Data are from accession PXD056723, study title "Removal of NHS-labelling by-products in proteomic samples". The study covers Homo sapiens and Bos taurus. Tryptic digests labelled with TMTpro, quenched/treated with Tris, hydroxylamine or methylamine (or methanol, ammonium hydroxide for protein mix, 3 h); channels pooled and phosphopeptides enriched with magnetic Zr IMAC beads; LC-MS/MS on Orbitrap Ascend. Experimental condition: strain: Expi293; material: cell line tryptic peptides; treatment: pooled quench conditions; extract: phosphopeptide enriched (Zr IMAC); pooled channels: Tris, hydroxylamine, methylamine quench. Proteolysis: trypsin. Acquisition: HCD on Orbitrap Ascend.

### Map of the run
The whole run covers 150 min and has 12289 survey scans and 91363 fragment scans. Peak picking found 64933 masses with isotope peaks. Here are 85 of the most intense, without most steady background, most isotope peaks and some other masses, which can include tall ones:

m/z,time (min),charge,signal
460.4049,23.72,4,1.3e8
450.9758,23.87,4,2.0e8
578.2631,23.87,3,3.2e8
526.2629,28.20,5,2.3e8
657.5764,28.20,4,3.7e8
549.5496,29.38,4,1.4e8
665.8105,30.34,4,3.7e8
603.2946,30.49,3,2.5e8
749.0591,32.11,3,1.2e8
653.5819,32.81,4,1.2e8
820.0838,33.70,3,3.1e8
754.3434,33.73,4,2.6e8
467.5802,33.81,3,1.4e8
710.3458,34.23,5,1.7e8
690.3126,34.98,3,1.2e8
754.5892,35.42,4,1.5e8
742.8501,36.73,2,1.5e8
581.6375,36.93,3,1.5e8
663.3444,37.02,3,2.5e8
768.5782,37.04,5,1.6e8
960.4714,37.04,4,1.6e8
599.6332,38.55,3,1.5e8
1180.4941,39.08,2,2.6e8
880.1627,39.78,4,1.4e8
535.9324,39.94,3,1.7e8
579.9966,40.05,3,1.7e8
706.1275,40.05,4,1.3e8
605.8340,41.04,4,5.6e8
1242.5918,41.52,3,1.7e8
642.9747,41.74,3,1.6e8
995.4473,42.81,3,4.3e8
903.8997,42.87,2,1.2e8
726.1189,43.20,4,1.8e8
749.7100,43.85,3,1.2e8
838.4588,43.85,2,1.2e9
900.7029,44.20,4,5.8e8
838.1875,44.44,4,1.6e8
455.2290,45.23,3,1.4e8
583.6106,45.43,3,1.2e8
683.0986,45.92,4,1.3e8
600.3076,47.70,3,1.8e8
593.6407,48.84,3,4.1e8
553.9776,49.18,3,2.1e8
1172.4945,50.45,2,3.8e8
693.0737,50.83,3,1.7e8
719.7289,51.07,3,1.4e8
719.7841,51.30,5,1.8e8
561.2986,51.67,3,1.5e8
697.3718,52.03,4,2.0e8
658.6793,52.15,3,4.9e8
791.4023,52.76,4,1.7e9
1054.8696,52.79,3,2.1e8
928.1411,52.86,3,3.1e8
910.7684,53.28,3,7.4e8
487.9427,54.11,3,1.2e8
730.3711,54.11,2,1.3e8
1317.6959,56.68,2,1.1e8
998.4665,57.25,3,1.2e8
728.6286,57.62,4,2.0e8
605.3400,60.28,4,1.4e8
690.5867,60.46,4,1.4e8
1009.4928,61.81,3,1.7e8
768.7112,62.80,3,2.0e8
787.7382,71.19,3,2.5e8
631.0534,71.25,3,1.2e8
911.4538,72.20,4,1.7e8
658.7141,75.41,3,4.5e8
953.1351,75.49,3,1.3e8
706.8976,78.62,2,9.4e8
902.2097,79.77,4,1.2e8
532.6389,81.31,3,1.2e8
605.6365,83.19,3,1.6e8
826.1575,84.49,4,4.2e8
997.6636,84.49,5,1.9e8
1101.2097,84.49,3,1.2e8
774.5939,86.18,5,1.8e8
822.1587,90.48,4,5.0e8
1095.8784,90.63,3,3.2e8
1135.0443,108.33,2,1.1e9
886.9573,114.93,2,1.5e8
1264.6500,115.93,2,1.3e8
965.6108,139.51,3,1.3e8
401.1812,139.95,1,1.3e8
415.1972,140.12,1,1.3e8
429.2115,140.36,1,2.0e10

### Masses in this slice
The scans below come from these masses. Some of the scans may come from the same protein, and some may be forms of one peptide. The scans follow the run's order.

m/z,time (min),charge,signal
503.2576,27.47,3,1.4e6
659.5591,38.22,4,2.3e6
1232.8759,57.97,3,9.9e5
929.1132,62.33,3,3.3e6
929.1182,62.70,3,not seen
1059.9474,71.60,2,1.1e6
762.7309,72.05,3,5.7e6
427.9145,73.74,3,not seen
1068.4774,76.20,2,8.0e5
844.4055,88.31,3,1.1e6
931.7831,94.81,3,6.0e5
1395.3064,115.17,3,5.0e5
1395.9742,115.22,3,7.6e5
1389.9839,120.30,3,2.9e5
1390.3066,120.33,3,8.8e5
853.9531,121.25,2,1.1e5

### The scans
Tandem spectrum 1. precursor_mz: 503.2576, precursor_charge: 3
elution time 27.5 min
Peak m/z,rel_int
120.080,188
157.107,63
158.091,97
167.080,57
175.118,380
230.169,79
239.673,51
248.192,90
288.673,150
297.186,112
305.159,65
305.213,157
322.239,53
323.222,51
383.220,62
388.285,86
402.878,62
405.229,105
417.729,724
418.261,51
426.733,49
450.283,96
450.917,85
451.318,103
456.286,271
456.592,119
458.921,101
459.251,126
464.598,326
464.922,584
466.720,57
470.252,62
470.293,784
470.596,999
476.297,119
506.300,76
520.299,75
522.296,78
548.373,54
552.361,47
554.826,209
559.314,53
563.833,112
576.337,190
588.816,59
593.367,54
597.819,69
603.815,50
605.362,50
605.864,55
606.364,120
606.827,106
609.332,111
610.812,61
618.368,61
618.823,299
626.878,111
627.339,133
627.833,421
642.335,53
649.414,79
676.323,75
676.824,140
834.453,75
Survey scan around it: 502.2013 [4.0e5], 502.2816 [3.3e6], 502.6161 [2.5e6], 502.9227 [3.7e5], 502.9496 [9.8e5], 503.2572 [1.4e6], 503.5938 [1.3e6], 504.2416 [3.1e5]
Likeliest peptide: (tmtpro)-RDS(ph)RSTVFR, probability 0.85 / (tmtpro)-RDSRS(ph)TVFR, probability 0.10
The doubt is over which residue is modified.
From: Lipopolysaccharide-responsive and beige-like anchor protein (LRBA, P50851)
Identified fragments (top candidate): F immonium 120.08; y1-18 157.11; y1-17 158.09; y1 175.12; b2^2 288.67; y2-17 305.16; cleaved tag 305.21; y6^2 383.22; y7-98^2 417.73; y7^2 466.72; p-98^3 470.60; y4 522.30; b2-17 559.31; b2 576.34; y5 609.33; y7-98 834.45

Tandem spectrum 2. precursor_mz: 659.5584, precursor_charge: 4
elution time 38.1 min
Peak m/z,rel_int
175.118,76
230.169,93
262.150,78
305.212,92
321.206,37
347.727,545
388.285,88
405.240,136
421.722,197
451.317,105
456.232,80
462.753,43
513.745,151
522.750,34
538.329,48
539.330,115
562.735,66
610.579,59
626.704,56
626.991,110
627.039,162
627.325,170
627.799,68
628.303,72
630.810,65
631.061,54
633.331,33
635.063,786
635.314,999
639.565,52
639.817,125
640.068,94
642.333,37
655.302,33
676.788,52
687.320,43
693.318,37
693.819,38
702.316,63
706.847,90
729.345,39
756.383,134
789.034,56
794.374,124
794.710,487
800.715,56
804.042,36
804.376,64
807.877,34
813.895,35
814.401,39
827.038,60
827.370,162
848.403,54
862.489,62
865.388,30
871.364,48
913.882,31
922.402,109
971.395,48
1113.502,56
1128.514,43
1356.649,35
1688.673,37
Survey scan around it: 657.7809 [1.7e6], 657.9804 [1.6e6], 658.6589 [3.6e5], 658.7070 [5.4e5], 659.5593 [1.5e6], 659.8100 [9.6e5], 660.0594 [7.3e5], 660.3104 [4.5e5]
Likeliest peptide: (tmtpro)-HREDS(ph)DVEMVEDDSRK(tmtpro), probability 0.99
From: DNA mismatch repair protein Mlh1 (MLH1, P40692)
Identified fragments: cleaved tag 305.21; y3^2 347.73; y4^2 405.24; b4^2 421.72; y1 451.32; b5-98^2 456.23; y5^2 462.75; b6-98^2 513.75; b6^2 562.74; b8-98^2 627.80; b8-98^2 13C 628.30; p-98^4 635.06; p-98^4 13C 635.31; y8^2 642.33; p-17^4 655.30; b8^2 676.79; b9-98^2 693.32; b9-98^2 13C 693.82; y9^2 706.85; y10^2 756.38; y11^2 813.90; y11^2 13C 814.40; y12-98^2 848.40; b12^2 913.88; b13-98^2 922.40; b13^2 971.40

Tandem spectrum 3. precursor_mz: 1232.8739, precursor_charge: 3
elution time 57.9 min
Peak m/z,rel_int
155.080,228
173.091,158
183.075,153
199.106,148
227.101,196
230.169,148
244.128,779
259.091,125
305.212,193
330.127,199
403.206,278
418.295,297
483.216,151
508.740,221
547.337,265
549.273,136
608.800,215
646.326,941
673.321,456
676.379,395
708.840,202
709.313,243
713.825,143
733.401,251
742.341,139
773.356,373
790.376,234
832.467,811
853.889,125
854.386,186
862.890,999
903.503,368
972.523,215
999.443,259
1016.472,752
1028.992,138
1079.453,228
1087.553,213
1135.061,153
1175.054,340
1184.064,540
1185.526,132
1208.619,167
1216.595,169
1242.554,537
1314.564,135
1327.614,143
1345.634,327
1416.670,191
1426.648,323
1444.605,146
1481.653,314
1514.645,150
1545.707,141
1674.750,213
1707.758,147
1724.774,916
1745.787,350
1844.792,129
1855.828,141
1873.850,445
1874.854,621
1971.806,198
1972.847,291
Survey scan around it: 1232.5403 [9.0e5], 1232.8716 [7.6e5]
Likeliest peptide: (tmtpro)-LEEGVAS(ph)DEEAEEAQPGSGPSPEPEGSPPAHPQ via the M+1 peak, probability 0.98
From: Myosin-14 (MYH14, Q7Z406)
Identified fragments: PG internal 155.08; y2-17 227.10; y2 244.13; EE internal 259.09; cleaved tag 305.21; EEA internal 330.13; PPAH internal 403.21; b1 418.30; PGSGPS internal 483.22; y10^2 508.74; b2 547.34; y5 549.27; y6 646.33; b3 676.38; y14^2 713.83; b4 733.40; y15^2 742.34; y8-17 773.36; y8 790.38; b5 832.47; y18-18^2 853.89; y18-18^2 13C 854.39; y18^2 862.89; b6 903.50; b7-98 972.52; y10-17 999.44; y10 1016.47; b8-98 1087.55; b8 1185.53; b9-98 1216.60; y12 1242.55; b9 1314.56; b10-98 1345.63; b11-98 1416.67; y14 1426.65; b11 1514.65; b12-98 1545.71; b13-98 1674.75; y18-17 1707.76; y18 1724.77; b14-98 1745.79; b15-98 1873.85; b15-98 13C 1874.85; b15 1971.81

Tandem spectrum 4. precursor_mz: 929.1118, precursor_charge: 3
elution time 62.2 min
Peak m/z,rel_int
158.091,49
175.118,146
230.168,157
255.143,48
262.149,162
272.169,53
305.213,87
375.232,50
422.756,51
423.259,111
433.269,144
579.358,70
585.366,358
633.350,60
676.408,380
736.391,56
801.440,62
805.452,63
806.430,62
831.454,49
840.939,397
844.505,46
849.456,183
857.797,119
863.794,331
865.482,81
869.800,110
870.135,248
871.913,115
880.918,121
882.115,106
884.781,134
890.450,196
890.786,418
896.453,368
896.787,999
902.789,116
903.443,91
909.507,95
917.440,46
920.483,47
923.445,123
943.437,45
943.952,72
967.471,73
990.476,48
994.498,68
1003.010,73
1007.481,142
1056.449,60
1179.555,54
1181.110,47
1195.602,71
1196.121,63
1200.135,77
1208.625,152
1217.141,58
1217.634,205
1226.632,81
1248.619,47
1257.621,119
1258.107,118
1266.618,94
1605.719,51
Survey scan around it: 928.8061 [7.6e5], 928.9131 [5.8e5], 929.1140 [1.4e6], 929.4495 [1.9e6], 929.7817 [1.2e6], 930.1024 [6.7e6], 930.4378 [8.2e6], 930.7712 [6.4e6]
Likeliest peptide: (tmtpro)-QAEMGTQEK(tmtpro)S(ph)PGTS(ph)PLLSR, probability 0.90 / (tmtpro)-QAEMGTQEK(tmtpro)S(ph)PGT(ph)SPLLSR, probability 0.05
The doubt is over which residue is modified.
From: La-related protein 6 (LARP6, Q9BRS8)
Identified fragments (top candidate): y1-17 158.09; y1 175.12; y2 262.15; cleaved tag 305.21; y3 375.23; b1 433.27; y5 585.37; b3 633.35; b9^2 806.43; b10-98^2 840.94; b10-18^2 880.92; p-98^3 896.45; p-98^3 13C 896.79; y9-98 909.51; p-17^3 923.45; y9 1007.48; b8 1179.56

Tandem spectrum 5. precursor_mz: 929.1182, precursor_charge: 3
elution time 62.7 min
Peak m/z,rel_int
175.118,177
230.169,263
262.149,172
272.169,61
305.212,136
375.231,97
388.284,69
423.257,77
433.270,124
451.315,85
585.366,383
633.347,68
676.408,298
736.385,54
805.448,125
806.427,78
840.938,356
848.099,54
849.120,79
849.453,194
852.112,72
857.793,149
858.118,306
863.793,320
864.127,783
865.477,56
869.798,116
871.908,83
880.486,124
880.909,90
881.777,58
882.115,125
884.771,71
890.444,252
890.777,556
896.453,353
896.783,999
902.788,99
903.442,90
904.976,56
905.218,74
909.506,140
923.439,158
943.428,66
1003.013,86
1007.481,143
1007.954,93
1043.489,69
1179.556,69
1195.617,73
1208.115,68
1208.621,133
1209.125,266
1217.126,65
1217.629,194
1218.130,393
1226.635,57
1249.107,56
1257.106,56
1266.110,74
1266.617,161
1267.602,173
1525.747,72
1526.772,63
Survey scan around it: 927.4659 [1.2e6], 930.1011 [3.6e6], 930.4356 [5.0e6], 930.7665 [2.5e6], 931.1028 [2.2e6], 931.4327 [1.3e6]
The same precursor as scan 4 and at about the same time. The peaks in common include scan 4's b3, b8, b9^2, y1, y2, y3, y5 and y9.
Likeliest peptide: (tmtpro)-QAEMGTQEK(tmtpro)S(ph)PGTS(ph)PLLSR, probability 0.90 / (tmtpro)-QAEMGTQEK(tmtpro)S(ph)PGT(ph)SPLLSR, probability 0.05
The doubt is over which residue is modified.
From: La-related protein 6 (LARP6, Q9BRS8)
Identified fragments (top candidate): y1 175.12; y2 262.15; cleaved tag 305.21; y3 375.23; b1 433.27; y5 585.37; b3 633.35; b9^2 806.43; b10-98^2 840.94; p-98^3 896.45; p-98^3 13C 896.78; y9-98 909.51; p-17^3 923.44; y9 1007.48; b8 1179.56

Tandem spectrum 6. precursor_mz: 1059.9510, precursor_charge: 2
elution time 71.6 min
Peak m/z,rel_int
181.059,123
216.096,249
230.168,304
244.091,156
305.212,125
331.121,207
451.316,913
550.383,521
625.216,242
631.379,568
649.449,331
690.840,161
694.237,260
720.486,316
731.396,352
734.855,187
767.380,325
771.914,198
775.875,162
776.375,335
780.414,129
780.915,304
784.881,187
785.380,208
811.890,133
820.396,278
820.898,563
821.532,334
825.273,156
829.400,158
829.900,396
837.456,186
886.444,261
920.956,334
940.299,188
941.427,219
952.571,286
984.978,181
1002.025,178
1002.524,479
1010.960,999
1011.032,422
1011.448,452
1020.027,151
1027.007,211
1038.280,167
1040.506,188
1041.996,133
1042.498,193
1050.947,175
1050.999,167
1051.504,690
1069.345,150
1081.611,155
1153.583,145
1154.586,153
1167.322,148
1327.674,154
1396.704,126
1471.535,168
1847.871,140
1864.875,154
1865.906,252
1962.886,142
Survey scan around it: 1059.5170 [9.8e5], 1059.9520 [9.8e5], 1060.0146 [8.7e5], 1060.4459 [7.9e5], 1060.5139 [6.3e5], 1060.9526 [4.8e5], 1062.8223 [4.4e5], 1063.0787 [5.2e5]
Likeliest peptide: (ac)-SDQDHS(ph)MDEMTAVVK(tmtpro), probability 0.99
From: Transcription factor Sp1 (SP1, P08047)
Identified fragments: cleaved tag 305.21; y1 451.32; y2 550.38; b5 625.22; y3 649.45; b6-98 694.24; y4 720.49; y11-98^2 767.38; y5 821.53; b7-98 825.27; b8-98 940.30; y6 952.57; p-98^2 1010.96; b8 1038.28; p-18^2 1050.95; b9-98 1069.35; y7 1081.61; b9 1167.32; y9 1327.67; y10-98 1396.70; b13-98 1471.54

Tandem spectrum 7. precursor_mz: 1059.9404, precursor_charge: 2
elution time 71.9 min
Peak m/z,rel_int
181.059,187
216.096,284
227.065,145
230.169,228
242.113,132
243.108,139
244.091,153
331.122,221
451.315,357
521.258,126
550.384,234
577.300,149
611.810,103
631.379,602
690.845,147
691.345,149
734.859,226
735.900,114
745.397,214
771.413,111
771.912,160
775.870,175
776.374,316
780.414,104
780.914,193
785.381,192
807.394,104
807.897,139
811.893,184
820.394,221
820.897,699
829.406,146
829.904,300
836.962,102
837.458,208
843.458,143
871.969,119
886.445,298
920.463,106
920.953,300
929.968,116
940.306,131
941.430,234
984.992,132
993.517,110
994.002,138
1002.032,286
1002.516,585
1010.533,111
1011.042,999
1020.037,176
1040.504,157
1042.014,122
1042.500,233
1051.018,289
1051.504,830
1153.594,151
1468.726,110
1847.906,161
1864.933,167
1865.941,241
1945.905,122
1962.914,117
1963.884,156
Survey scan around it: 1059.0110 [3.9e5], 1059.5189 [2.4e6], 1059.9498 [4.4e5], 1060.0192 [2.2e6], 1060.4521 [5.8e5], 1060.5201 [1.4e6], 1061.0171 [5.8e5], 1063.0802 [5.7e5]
Likeliest peptide: (ac)-S(ph)DQDHSMDEMTAVVK(tmtpro), probability 0.55 / (ac)-SDQDHS(ph)MDEMTAVVK(tmtpro), probability 0.35
The doubt is over which residue is modified.
From: Transcription factor Sp1 (SP1, P08047)
Identified fragments (top candidate): b2-98 227.07; y1 451.32; y2 550.38; b8-98 940.31

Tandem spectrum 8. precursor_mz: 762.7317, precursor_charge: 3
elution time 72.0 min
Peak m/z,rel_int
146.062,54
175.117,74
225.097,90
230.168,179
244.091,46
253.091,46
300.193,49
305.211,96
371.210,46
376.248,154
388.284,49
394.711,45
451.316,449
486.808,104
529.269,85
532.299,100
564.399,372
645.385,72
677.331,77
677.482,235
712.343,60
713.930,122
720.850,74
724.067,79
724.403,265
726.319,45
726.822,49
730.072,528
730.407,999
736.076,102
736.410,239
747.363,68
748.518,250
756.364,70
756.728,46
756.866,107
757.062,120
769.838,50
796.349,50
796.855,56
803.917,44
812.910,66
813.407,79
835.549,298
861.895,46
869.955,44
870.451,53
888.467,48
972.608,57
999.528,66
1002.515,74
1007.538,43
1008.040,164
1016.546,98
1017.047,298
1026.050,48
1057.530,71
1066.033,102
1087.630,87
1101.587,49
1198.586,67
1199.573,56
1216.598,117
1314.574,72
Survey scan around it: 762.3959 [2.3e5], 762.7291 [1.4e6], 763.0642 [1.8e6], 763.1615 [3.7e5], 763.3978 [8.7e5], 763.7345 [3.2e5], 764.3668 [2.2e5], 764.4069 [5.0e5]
Likeliest peptide: (tmtpro)-ASS(ph)LNENVDHSALLK(tmtpro), probability 0.60 / (tmtpro)-AS(ph)SLNENVDHSALLK(tmtpro), probability 0.35
The doubt is over which residue is modified.
From: Neurabin-2 (PPP1R9B, Q96SB3)
Identified fragments (top candidate): HS internal 225.10; NE internal 244.09; DH internal 253.09; cleaved tag 305.21; b1 376.25; y1 451.32; y6^2 486.81; b3-98 532.30; y2 564.40; b4-98 645.39; b10-98^2 677.33; y3 677.48; b11-98^2 720.85; b10^2 726.32; b10^2 13C 726.82; p-98^3 730.07; p-98^3 13C 730.41; y4 748.52; b12-98^2 756.36; p-18^3 756.73; b12-98^2 13C 756.87; p-17^3 757.06; b11^2 769.84; b12-18^2 796.35; b12-18^2 13C 796.86; b13-98^2 812.91; b13-98^2 13C 813.41; y5 835.55; b13^2 861.90; b6-98 888.47; y6 972.61; b7-98 1002.52; y7 1087.63; b9-98 1216.60; b9 1314.57

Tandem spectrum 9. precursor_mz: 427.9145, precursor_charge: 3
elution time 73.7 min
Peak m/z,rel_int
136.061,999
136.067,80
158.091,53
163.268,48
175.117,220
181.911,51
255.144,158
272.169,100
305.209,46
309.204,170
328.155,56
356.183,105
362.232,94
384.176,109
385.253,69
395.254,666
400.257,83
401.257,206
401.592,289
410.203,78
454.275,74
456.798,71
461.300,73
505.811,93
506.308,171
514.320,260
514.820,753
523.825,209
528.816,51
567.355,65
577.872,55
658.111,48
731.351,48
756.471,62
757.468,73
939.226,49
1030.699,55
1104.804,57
Likeliest peptide: (tmtpro)-GVRLS(ph)LPR, probability 0.99
From: Neurabin-2 (PPP1R9B, Q96SB3)
Identified fragments: y1-17 158.09; y1 175.12; y2-17 255.14; y2 272.17; cleaved tag 305.21; b3^2 309.20; b1 362.23; y3 385.25; p-98^3 395.25; b5-98^2 400.26; y4-98 454.28; b6-98^2 456.80; b2 461.30; y5-98 567.36

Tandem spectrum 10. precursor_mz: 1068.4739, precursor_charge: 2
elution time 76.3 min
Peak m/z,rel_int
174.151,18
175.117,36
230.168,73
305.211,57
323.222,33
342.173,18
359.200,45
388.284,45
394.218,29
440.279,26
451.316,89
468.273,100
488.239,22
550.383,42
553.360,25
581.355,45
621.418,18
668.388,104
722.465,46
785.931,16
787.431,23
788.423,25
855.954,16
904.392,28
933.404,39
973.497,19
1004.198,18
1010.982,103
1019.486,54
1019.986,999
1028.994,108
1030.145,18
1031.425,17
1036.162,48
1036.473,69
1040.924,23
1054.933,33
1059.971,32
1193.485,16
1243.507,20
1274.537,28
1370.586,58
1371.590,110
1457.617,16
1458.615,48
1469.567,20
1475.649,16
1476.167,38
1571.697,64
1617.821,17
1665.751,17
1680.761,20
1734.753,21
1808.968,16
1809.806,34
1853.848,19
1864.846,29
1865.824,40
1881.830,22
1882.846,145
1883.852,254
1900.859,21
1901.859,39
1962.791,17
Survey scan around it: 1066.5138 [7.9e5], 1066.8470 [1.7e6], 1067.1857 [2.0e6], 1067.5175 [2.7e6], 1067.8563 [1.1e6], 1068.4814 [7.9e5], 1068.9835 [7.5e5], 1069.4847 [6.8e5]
Likeliest peptide: (tmtpro)-YLSPGWGS(ph)ASEEEPSR, probability 0.85 / another sequence or form, probability 0.15
From: La-related protein 6 (LARP6, Q9BRS8)
Identified fragments: y1 175.12; cleaved tag 305.21; y3-17 342.17; y3 359.20; a1 440.28; b1 468.27; y4 488.24; a2 553.36; b2 581.36; b3 668.39; y8 904.39; p-98^2 1019.49; y13-98 1370.59; y14-98 1457.62

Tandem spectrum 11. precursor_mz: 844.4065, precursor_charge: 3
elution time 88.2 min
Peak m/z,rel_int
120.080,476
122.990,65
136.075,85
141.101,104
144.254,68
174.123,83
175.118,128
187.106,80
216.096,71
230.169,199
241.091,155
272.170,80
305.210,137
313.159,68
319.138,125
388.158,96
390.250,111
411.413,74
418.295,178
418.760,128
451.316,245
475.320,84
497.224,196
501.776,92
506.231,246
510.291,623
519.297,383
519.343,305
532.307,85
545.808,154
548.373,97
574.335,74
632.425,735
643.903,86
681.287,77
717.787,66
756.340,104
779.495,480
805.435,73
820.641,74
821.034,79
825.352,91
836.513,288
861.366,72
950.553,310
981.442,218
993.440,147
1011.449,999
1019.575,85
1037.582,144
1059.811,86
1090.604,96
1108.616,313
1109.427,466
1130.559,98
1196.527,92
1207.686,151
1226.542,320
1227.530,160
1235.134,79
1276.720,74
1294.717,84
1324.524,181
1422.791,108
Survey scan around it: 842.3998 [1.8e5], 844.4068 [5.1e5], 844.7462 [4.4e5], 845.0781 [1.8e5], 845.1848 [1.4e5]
Likeliest peptide: (tmtpro)-LTIFGNSAVSQPASSS(ph)NHSSR, probability 0.25 / (tmtpro)-LTIFGNSAVSQPASSSNHS(ph)SR, probability 0.25 / (tmtpro)-LTIFGNSAVSQPASSSNHSS(ph)R, probability 0.20 / (tmtpro)-LTIFGNSAVSQPASS(ph)SNHSSR, probability 0.20
The doubt is over which residue is modified.
From: E3 ubiquitin-protein ligase NEDD4 (NEDD4, P46934)
Identified fragments (top candidate): F immonium 120.08; y1 175.12; VS internal 187.11; SQ internal 216.10; cleaved tag 305.21; FGN internal 319.14; b1 418.30; y10-98^2 506.23; b2 519.34; b3 632.43; y7-98 756.34; b4 779.50; b5 836.51; b6 950.55; y10-98 1011.45; b7-18 1019.58; b7 1037.58; b8-18 1090.60; b8 1108.62; y10 1109.43; b9 1207.69; y12-98 1226.54; b10-18 1276.72; b10 1294.72; y12 1324.52; b11 1422.79

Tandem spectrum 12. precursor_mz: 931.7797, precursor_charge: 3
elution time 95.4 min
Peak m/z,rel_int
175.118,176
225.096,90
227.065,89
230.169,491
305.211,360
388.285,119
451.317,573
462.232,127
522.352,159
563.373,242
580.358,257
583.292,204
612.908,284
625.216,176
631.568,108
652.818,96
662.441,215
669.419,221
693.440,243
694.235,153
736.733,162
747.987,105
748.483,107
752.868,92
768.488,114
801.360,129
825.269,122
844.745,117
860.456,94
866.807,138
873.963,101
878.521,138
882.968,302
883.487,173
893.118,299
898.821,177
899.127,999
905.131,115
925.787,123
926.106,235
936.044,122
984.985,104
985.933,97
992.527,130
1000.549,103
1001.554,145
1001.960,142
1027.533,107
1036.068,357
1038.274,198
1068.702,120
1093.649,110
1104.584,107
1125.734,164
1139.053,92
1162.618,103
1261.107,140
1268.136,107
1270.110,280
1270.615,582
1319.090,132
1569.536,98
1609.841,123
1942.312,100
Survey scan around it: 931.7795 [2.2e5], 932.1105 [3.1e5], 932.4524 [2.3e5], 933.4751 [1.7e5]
Against scan 6, this peptide measures about 674.43 Da heavier. Shared peaks include that scan's b5, b8 and y1.
Likeliest peptide: (ac)-SDQDHS(ph)MDEMTAVVK(tmtpro)IEK(tmtpro), probability 0.99
From: Transcription factor Sp1 (SP1, P08047)
Identified fragments: b2-18 227.07; cleaved tag 305.21; y1 451.32; y4^2 563.37; y2 580.36; y5^2 612.91; b5 625.22; y6^2 662.44; y3 693.44; b6-98 694.24; y8^2 748.48; b7-98 825.27; y10^2 878.52; p-17^3 926.11; y11^2 936.04; y12^2 1001.55; b15-98^2 1001.96; y13-98^2 1036.07; b8 1038.27; y14-98^2 1104.58; y4 1125.73

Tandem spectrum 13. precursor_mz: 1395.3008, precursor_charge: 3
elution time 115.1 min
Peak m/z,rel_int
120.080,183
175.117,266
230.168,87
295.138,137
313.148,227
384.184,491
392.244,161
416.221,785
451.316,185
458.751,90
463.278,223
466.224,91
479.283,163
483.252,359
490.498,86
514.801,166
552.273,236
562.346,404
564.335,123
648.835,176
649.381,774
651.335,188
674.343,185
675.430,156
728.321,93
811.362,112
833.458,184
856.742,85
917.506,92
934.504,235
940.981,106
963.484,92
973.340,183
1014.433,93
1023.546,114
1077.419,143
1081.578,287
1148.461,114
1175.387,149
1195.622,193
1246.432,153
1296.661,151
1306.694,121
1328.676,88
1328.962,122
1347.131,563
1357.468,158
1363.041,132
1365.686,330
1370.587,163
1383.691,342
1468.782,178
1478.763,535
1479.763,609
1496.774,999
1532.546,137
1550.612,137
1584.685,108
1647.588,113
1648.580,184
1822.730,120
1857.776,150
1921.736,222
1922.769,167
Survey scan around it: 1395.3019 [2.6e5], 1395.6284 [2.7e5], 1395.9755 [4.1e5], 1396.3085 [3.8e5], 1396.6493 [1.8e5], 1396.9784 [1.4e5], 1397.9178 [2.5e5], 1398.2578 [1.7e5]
Likeliest peptide: (tmtpro)-SAVSPSTFNTSIPTNAVSVVSSVDSAQASDM(ox)GGES(ph)PGSR, probability 0.99
From: Lipopolysaccharide-responsive and beige-like anchor protein (LRBA, P50851)
Identified fragments: F immonium 120.08; y1 175.12; PTN-18 internal 295.14; PTN internal 313.15; PTNA internal 384.18; b1 392.24; y4 416.22; b2 463.28; PTNAV internal 483.25; b3 562.35; b4 649.38; y8-98 728.32; b6 833.46; b7 934.50; y9 973.34; y11-98 1077.42; b8 1081.58; y12-98 1148.46; y11 1175.39; b9 1195.62; y12 1246.43; b10 1296.66; y13-17 1357.47; b11-18 1365.69; b11 1383.69; a12 1468.78; b12-18 1478.76; b12-17 1479.76; b12 1496.77; y15 1532.55; y16 1647.59; y16 13C 1648.58; y19-98 1822.73

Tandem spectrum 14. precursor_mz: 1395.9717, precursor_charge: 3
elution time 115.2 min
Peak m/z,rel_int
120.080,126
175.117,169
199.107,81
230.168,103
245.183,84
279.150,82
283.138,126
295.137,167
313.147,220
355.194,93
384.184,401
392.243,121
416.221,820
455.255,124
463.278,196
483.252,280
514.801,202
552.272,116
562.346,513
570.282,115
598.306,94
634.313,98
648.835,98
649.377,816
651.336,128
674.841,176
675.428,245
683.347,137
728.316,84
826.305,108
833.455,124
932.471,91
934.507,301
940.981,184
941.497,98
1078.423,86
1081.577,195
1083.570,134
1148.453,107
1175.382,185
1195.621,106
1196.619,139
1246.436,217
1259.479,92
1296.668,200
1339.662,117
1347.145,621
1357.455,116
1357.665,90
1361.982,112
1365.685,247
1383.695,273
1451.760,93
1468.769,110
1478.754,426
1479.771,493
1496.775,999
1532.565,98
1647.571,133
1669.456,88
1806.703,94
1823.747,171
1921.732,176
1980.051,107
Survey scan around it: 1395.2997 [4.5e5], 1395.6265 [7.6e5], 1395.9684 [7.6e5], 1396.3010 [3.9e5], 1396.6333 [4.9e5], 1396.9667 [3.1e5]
Likeliest peptide: (tmtpro)-SAVSPSTFNTSIPTNAVSVVSSVDSAQASDM(ox)GGES(ph)PGSR via the M+2 peak, probability 0.55 / (tmtpro)-SAVSPSTFNTSIPTN(deam)AVSVVSSVDSAQASDM(ox)GGES(ph)PGSR via the M+1 peak, probability 0.35
Either deamidation, or the instrument picked a heavier isotope.
From: Lipopolysaccharide-responsive and beige-like anchor protein (LRBA, P50851)
Identified fragments (top candidate): F immonium 120.08; y1 175.12; PT internal 199.11; PTN-18 internal 295.14; PTN internal 313.15; AVSP internal 355.19; PTNA internal 384.18; b1 392.24; y4 416.22; b2 463.28; PTNAV internal 483.25; b3 562.35; PTNAVS internal 570.28; b4 649.38; y8-98 728.32; y8 826.31; b6 833.46; b7 934.51; b8 1081.58; y12-98 1148.45; y11 1175.38; b9 1195.62; b9 13C 1196.62; y12 1246.44; b10 1296.67; y13-17 1357.46; b11-18 1365.69; b11 1383.70; b12-18 1478.75; b12-17 1479.77; b12 1496.78; y15 1532.57; y16 1647.57

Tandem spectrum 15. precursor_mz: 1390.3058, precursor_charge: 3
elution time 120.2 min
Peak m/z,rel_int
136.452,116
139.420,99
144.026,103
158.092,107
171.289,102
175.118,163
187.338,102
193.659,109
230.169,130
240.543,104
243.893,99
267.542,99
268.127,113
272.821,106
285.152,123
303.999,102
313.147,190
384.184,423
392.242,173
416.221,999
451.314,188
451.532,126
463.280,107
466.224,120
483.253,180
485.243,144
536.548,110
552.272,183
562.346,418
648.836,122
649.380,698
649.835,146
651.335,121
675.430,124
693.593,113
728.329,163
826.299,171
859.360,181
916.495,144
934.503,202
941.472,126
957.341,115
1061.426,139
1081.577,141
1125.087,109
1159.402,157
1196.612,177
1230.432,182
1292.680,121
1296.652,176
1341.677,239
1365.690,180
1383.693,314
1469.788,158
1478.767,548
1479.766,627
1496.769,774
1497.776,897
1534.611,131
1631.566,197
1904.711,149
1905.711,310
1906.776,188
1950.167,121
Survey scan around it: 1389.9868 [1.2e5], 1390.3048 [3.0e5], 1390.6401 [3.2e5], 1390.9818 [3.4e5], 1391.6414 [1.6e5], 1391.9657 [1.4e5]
Likeliest peptide: (tmtpro)-SAVSPSTFNTSIPTNAVSVVSSVDSAQASDMGGES(ph)PGSR via the M+1 peak, probability 0.75 / (tmtpro)-SAVSPSTFNTSIPTN(deam)AVSVVSSVDSAQASDMGGES(ph)PGSR, probability 0.10 / another sequence or form, probability 0.15
Either deamidation, or the instrument picked a heavier isotope.
From: Lipopolysaccharide-responsive and beige-like anchor protein (LRBA, P50851)
Identified fragments (top candidate): y1-17 158.09; y1 175.12; NAV internal 285.15; PTN internal 313.15; PTNA internal 384.18; b1 392.24; y4 416.22; b2 463.28; PTNAV internal 483.25; y5-98 485.24; b3 562.35; b4 649.38; y8-98 728.33; y8 826.30; y9-98 859.36; b7-18 916.50; b7 934.50; y9 957.34; y11-98 1061.43; b8 1081.58; y11 1159.40; y12 1230.43; b10 1296.65; b11-18 1365.69; b11 1383.69; b12-18 1478.77; b12-17 1479.77; b12 1496.77; b12 13C 1497.78; y16 1631.57; y19 1904.71; y19 13C 1905.71

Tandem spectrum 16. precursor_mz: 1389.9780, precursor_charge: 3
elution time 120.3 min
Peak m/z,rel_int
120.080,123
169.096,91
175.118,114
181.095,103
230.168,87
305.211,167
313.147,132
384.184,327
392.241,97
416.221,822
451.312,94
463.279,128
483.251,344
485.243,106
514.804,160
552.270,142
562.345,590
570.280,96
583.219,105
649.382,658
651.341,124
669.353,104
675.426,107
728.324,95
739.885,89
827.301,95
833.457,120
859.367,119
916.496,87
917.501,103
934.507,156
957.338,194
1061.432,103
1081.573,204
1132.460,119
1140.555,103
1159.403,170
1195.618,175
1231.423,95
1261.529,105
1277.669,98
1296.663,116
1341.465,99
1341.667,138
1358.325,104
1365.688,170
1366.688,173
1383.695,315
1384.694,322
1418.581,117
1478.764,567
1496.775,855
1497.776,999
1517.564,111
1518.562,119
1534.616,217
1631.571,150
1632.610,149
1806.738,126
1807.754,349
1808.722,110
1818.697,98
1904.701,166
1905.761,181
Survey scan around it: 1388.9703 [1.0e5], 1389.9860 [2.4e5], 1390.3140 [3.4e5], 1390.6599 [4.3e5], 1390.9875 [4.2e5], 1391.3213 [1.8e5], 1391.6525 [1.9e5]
Relative to scan 13, the neutral mass is about 15.97 Da lighter. The peaks in common include that scan's b7, b8, b9, b10, b11, b12, y1 and y4. Shifted by that mass: that scan's y11 to 1159.40.
Likeliest peptide: (tmtpro)-SAVSPSTFNTSIPTNAVSVVSSVDSAQASDMGGES(ph)PGSR, probability 0.99
From: Lipopolysaccharide-responsive and beige-like anchor protein (LRBA, P50851)
Identified fragments: F immonium 120.08; y1 175.12; cleaved tag 305.21; PTN internal 313.15; PTNA internal 384.18; b1 392.24; y4 416.22; b2 463.28; PTNAV internal 483.25; y5-98 485.24; b3 562.35; PTNAVS internal 570.28; y5 583.22; b4 649.38; y8-98 728.32; b6 833.46; y9-98 859.37; b7-18 916.50; b7 934.51; y9 957.34; y11-98 1061.43; b8 1081.57; y12-98 1132.46; y11 1159.40; b9 1195.62; b10 1296.66; y13-17 1341.47; b11-18 1365.69; b11-18 13C 1366.69; b11 1383.70; b11 13C 1384.69; y15-98 1418.58; b12-18 1478.76; b12 1496.78; b12 13C 1497.78; y16 1631.57; y19-98 1806.74; y19 1904.70

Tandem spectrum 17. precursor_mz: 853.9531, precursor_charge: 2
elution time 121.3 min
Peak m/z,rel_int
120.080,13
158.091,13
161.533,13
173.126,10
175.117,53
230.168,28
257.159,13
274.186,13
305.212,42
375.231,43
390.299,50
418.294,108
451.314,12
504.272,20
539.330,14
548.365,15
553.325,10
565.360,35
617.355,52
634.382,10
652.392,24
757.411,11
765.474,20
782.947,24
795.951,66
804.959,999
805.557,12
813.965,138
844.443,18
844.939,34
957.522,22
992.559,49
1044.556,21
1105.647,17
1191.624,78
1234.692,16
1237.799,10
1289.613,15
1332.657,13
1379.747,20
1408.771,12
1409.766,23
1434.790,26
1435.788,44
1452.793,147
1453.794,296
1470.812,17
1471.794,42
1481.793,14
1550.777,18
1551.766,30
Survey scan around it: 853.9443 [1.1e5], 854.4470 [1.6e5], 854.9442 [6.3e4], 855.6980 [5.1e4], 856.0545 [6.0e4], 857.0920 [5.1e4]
Likeliest peptide: (tmtpro)-IFSLSGT(ph)LETVR, probability 0.65 / (tmtpro)-IFSLS(ph)GTLETVR, probability 0.35
The doubt is over which residue is modified.
From: Polymerase delta-interacting protein 2 (POLDIP2, Q9Y2S7)
Identified fragments (top candidate): F immonium 120.08; y1-17 158.09; y1 175.12; y2-17 257.16; y2 274.19; cleaved tag 305.21; y3 375.23; a1 390.30; b1 418.29; y4 504.27; b2 565.36; y5 617.36; b3-18 634.38; b3 652.39; y7-98 757.41; b4 765.47; p-98^2 804.96; y8-98 844.44; p-18^2 844.94; y9-98 957.52; b7-98 992.56; y10-98 1044.56; b8-98 1105.65; y11-98 1191.62; b9-98 1234.69; b9 1332.66; b11-98 1434.79; b11-98 13C 1435.79

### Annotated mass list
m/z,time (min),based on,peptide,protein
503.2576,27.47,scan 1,(tmtpro)-RDS(ph)RSTVFR (site uncertain),LRBA
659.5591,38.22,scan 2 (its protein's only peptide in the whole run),(tmtpro)-HREDS(ph)DVEMVEDDSRK(tmtpro),MLH1 (rests on one peptide)
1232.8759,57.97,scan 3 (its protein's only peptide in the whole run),(tmtpro)-LEEGVAS(ph)DEEAEEAQPGSGPSPEPEGSPPAHPQ via the M+1 peak,MYH14 (rests on one peptide)
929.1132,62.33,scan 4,(tmtpro)-QAEMGTQEK(tmtpro)S(ph)PGTS(ph)PLLSR (site uncertain),LARP6
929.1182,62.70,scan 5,(tmtpro)-QAEMGTQEK(tmtpro)S(ph)PGTS(ph)PLLSR (site uncertain),LARP6
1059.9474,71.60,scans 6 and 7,(ac)-SDQDHS(ph)MDEMTAVVK(tmtpro),SP1
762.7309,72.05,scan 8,(tmtpro)-ASS(ph)LNENVDHSALLK(tmtpro) (site uncertain),PPP1R9B
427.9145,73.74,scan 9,(tmtpro)-GVRLS(ph)LPR,PPP1R9B
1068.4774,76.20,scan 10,(tmtpro)-YLSPGWGS(ph)ASEEEPSR,LARP6
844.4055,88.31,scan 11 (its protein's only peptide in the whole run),(tmtpro)-LTIFGNSAVSQPASSS(ph)NHSSR (site uncertain),NEDD4 (rests on one peptide)
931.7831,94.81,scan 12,(ac)-SDQDHS(ph)MDEMTAVVK(tmtpro)IEK(tmtpro),SP1
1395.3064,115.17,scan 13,(tmtpro)-SAVSPSTFNTSIPTNAVSVVSSVDSAQASDM(ox)GGES(ph)PGSR,LRBA
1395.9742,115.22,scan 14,(tmtpro)-SAVSPSTFNTSIPTNAVSVVSSVDSAQASDM(ox)GGES(ph)PGSR via the M+2 peak (uncertain),LRBA
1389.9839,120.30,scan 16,(tmtpro)-SAVSPSTFNTSIPTNAVSVVSSVDSAQASDMGGES(ph)PGSR,LRBA
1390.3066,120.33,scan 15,(tmtpro)-SAVSPSTFNTSIPTNAVSVVSSVDSAQASDMGGES(ph)PGSR via the M+1 peak (uncertain),LRBA
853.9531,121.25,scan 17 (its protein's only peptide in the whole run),(tmtpro)-IFSLSGT(ph)LETVR (site uncertain),POLDIP2 (rests on one peptide)

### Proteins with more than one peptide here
- Scans 1, 13, 14, 15 and 16: 2 peptides of Lipopolysaccharide-responsive and beige-like anchor protein (LRBA, P50851). These scans cover residues 1297-1305 and 1733-1771 of its 2863 residues.
- Scans 4, 5 and 10: 2 peptides of La-related protein 6 (LARP6, Q9BRS8). These scans cover residues 49-64 and 438-456 of its 491 residues.
- Scans 6, 7 and 12: 2 peptides of Transcription factor Sp1 (SP1, P08047). These scans cover residues 2-19 of its 785 residues.
- Scans 8 and 9: 2 peptides of Neurabin-2 (PPP1R9B, Q96SB3). These scans cover residues 90-112 of its 817 residues.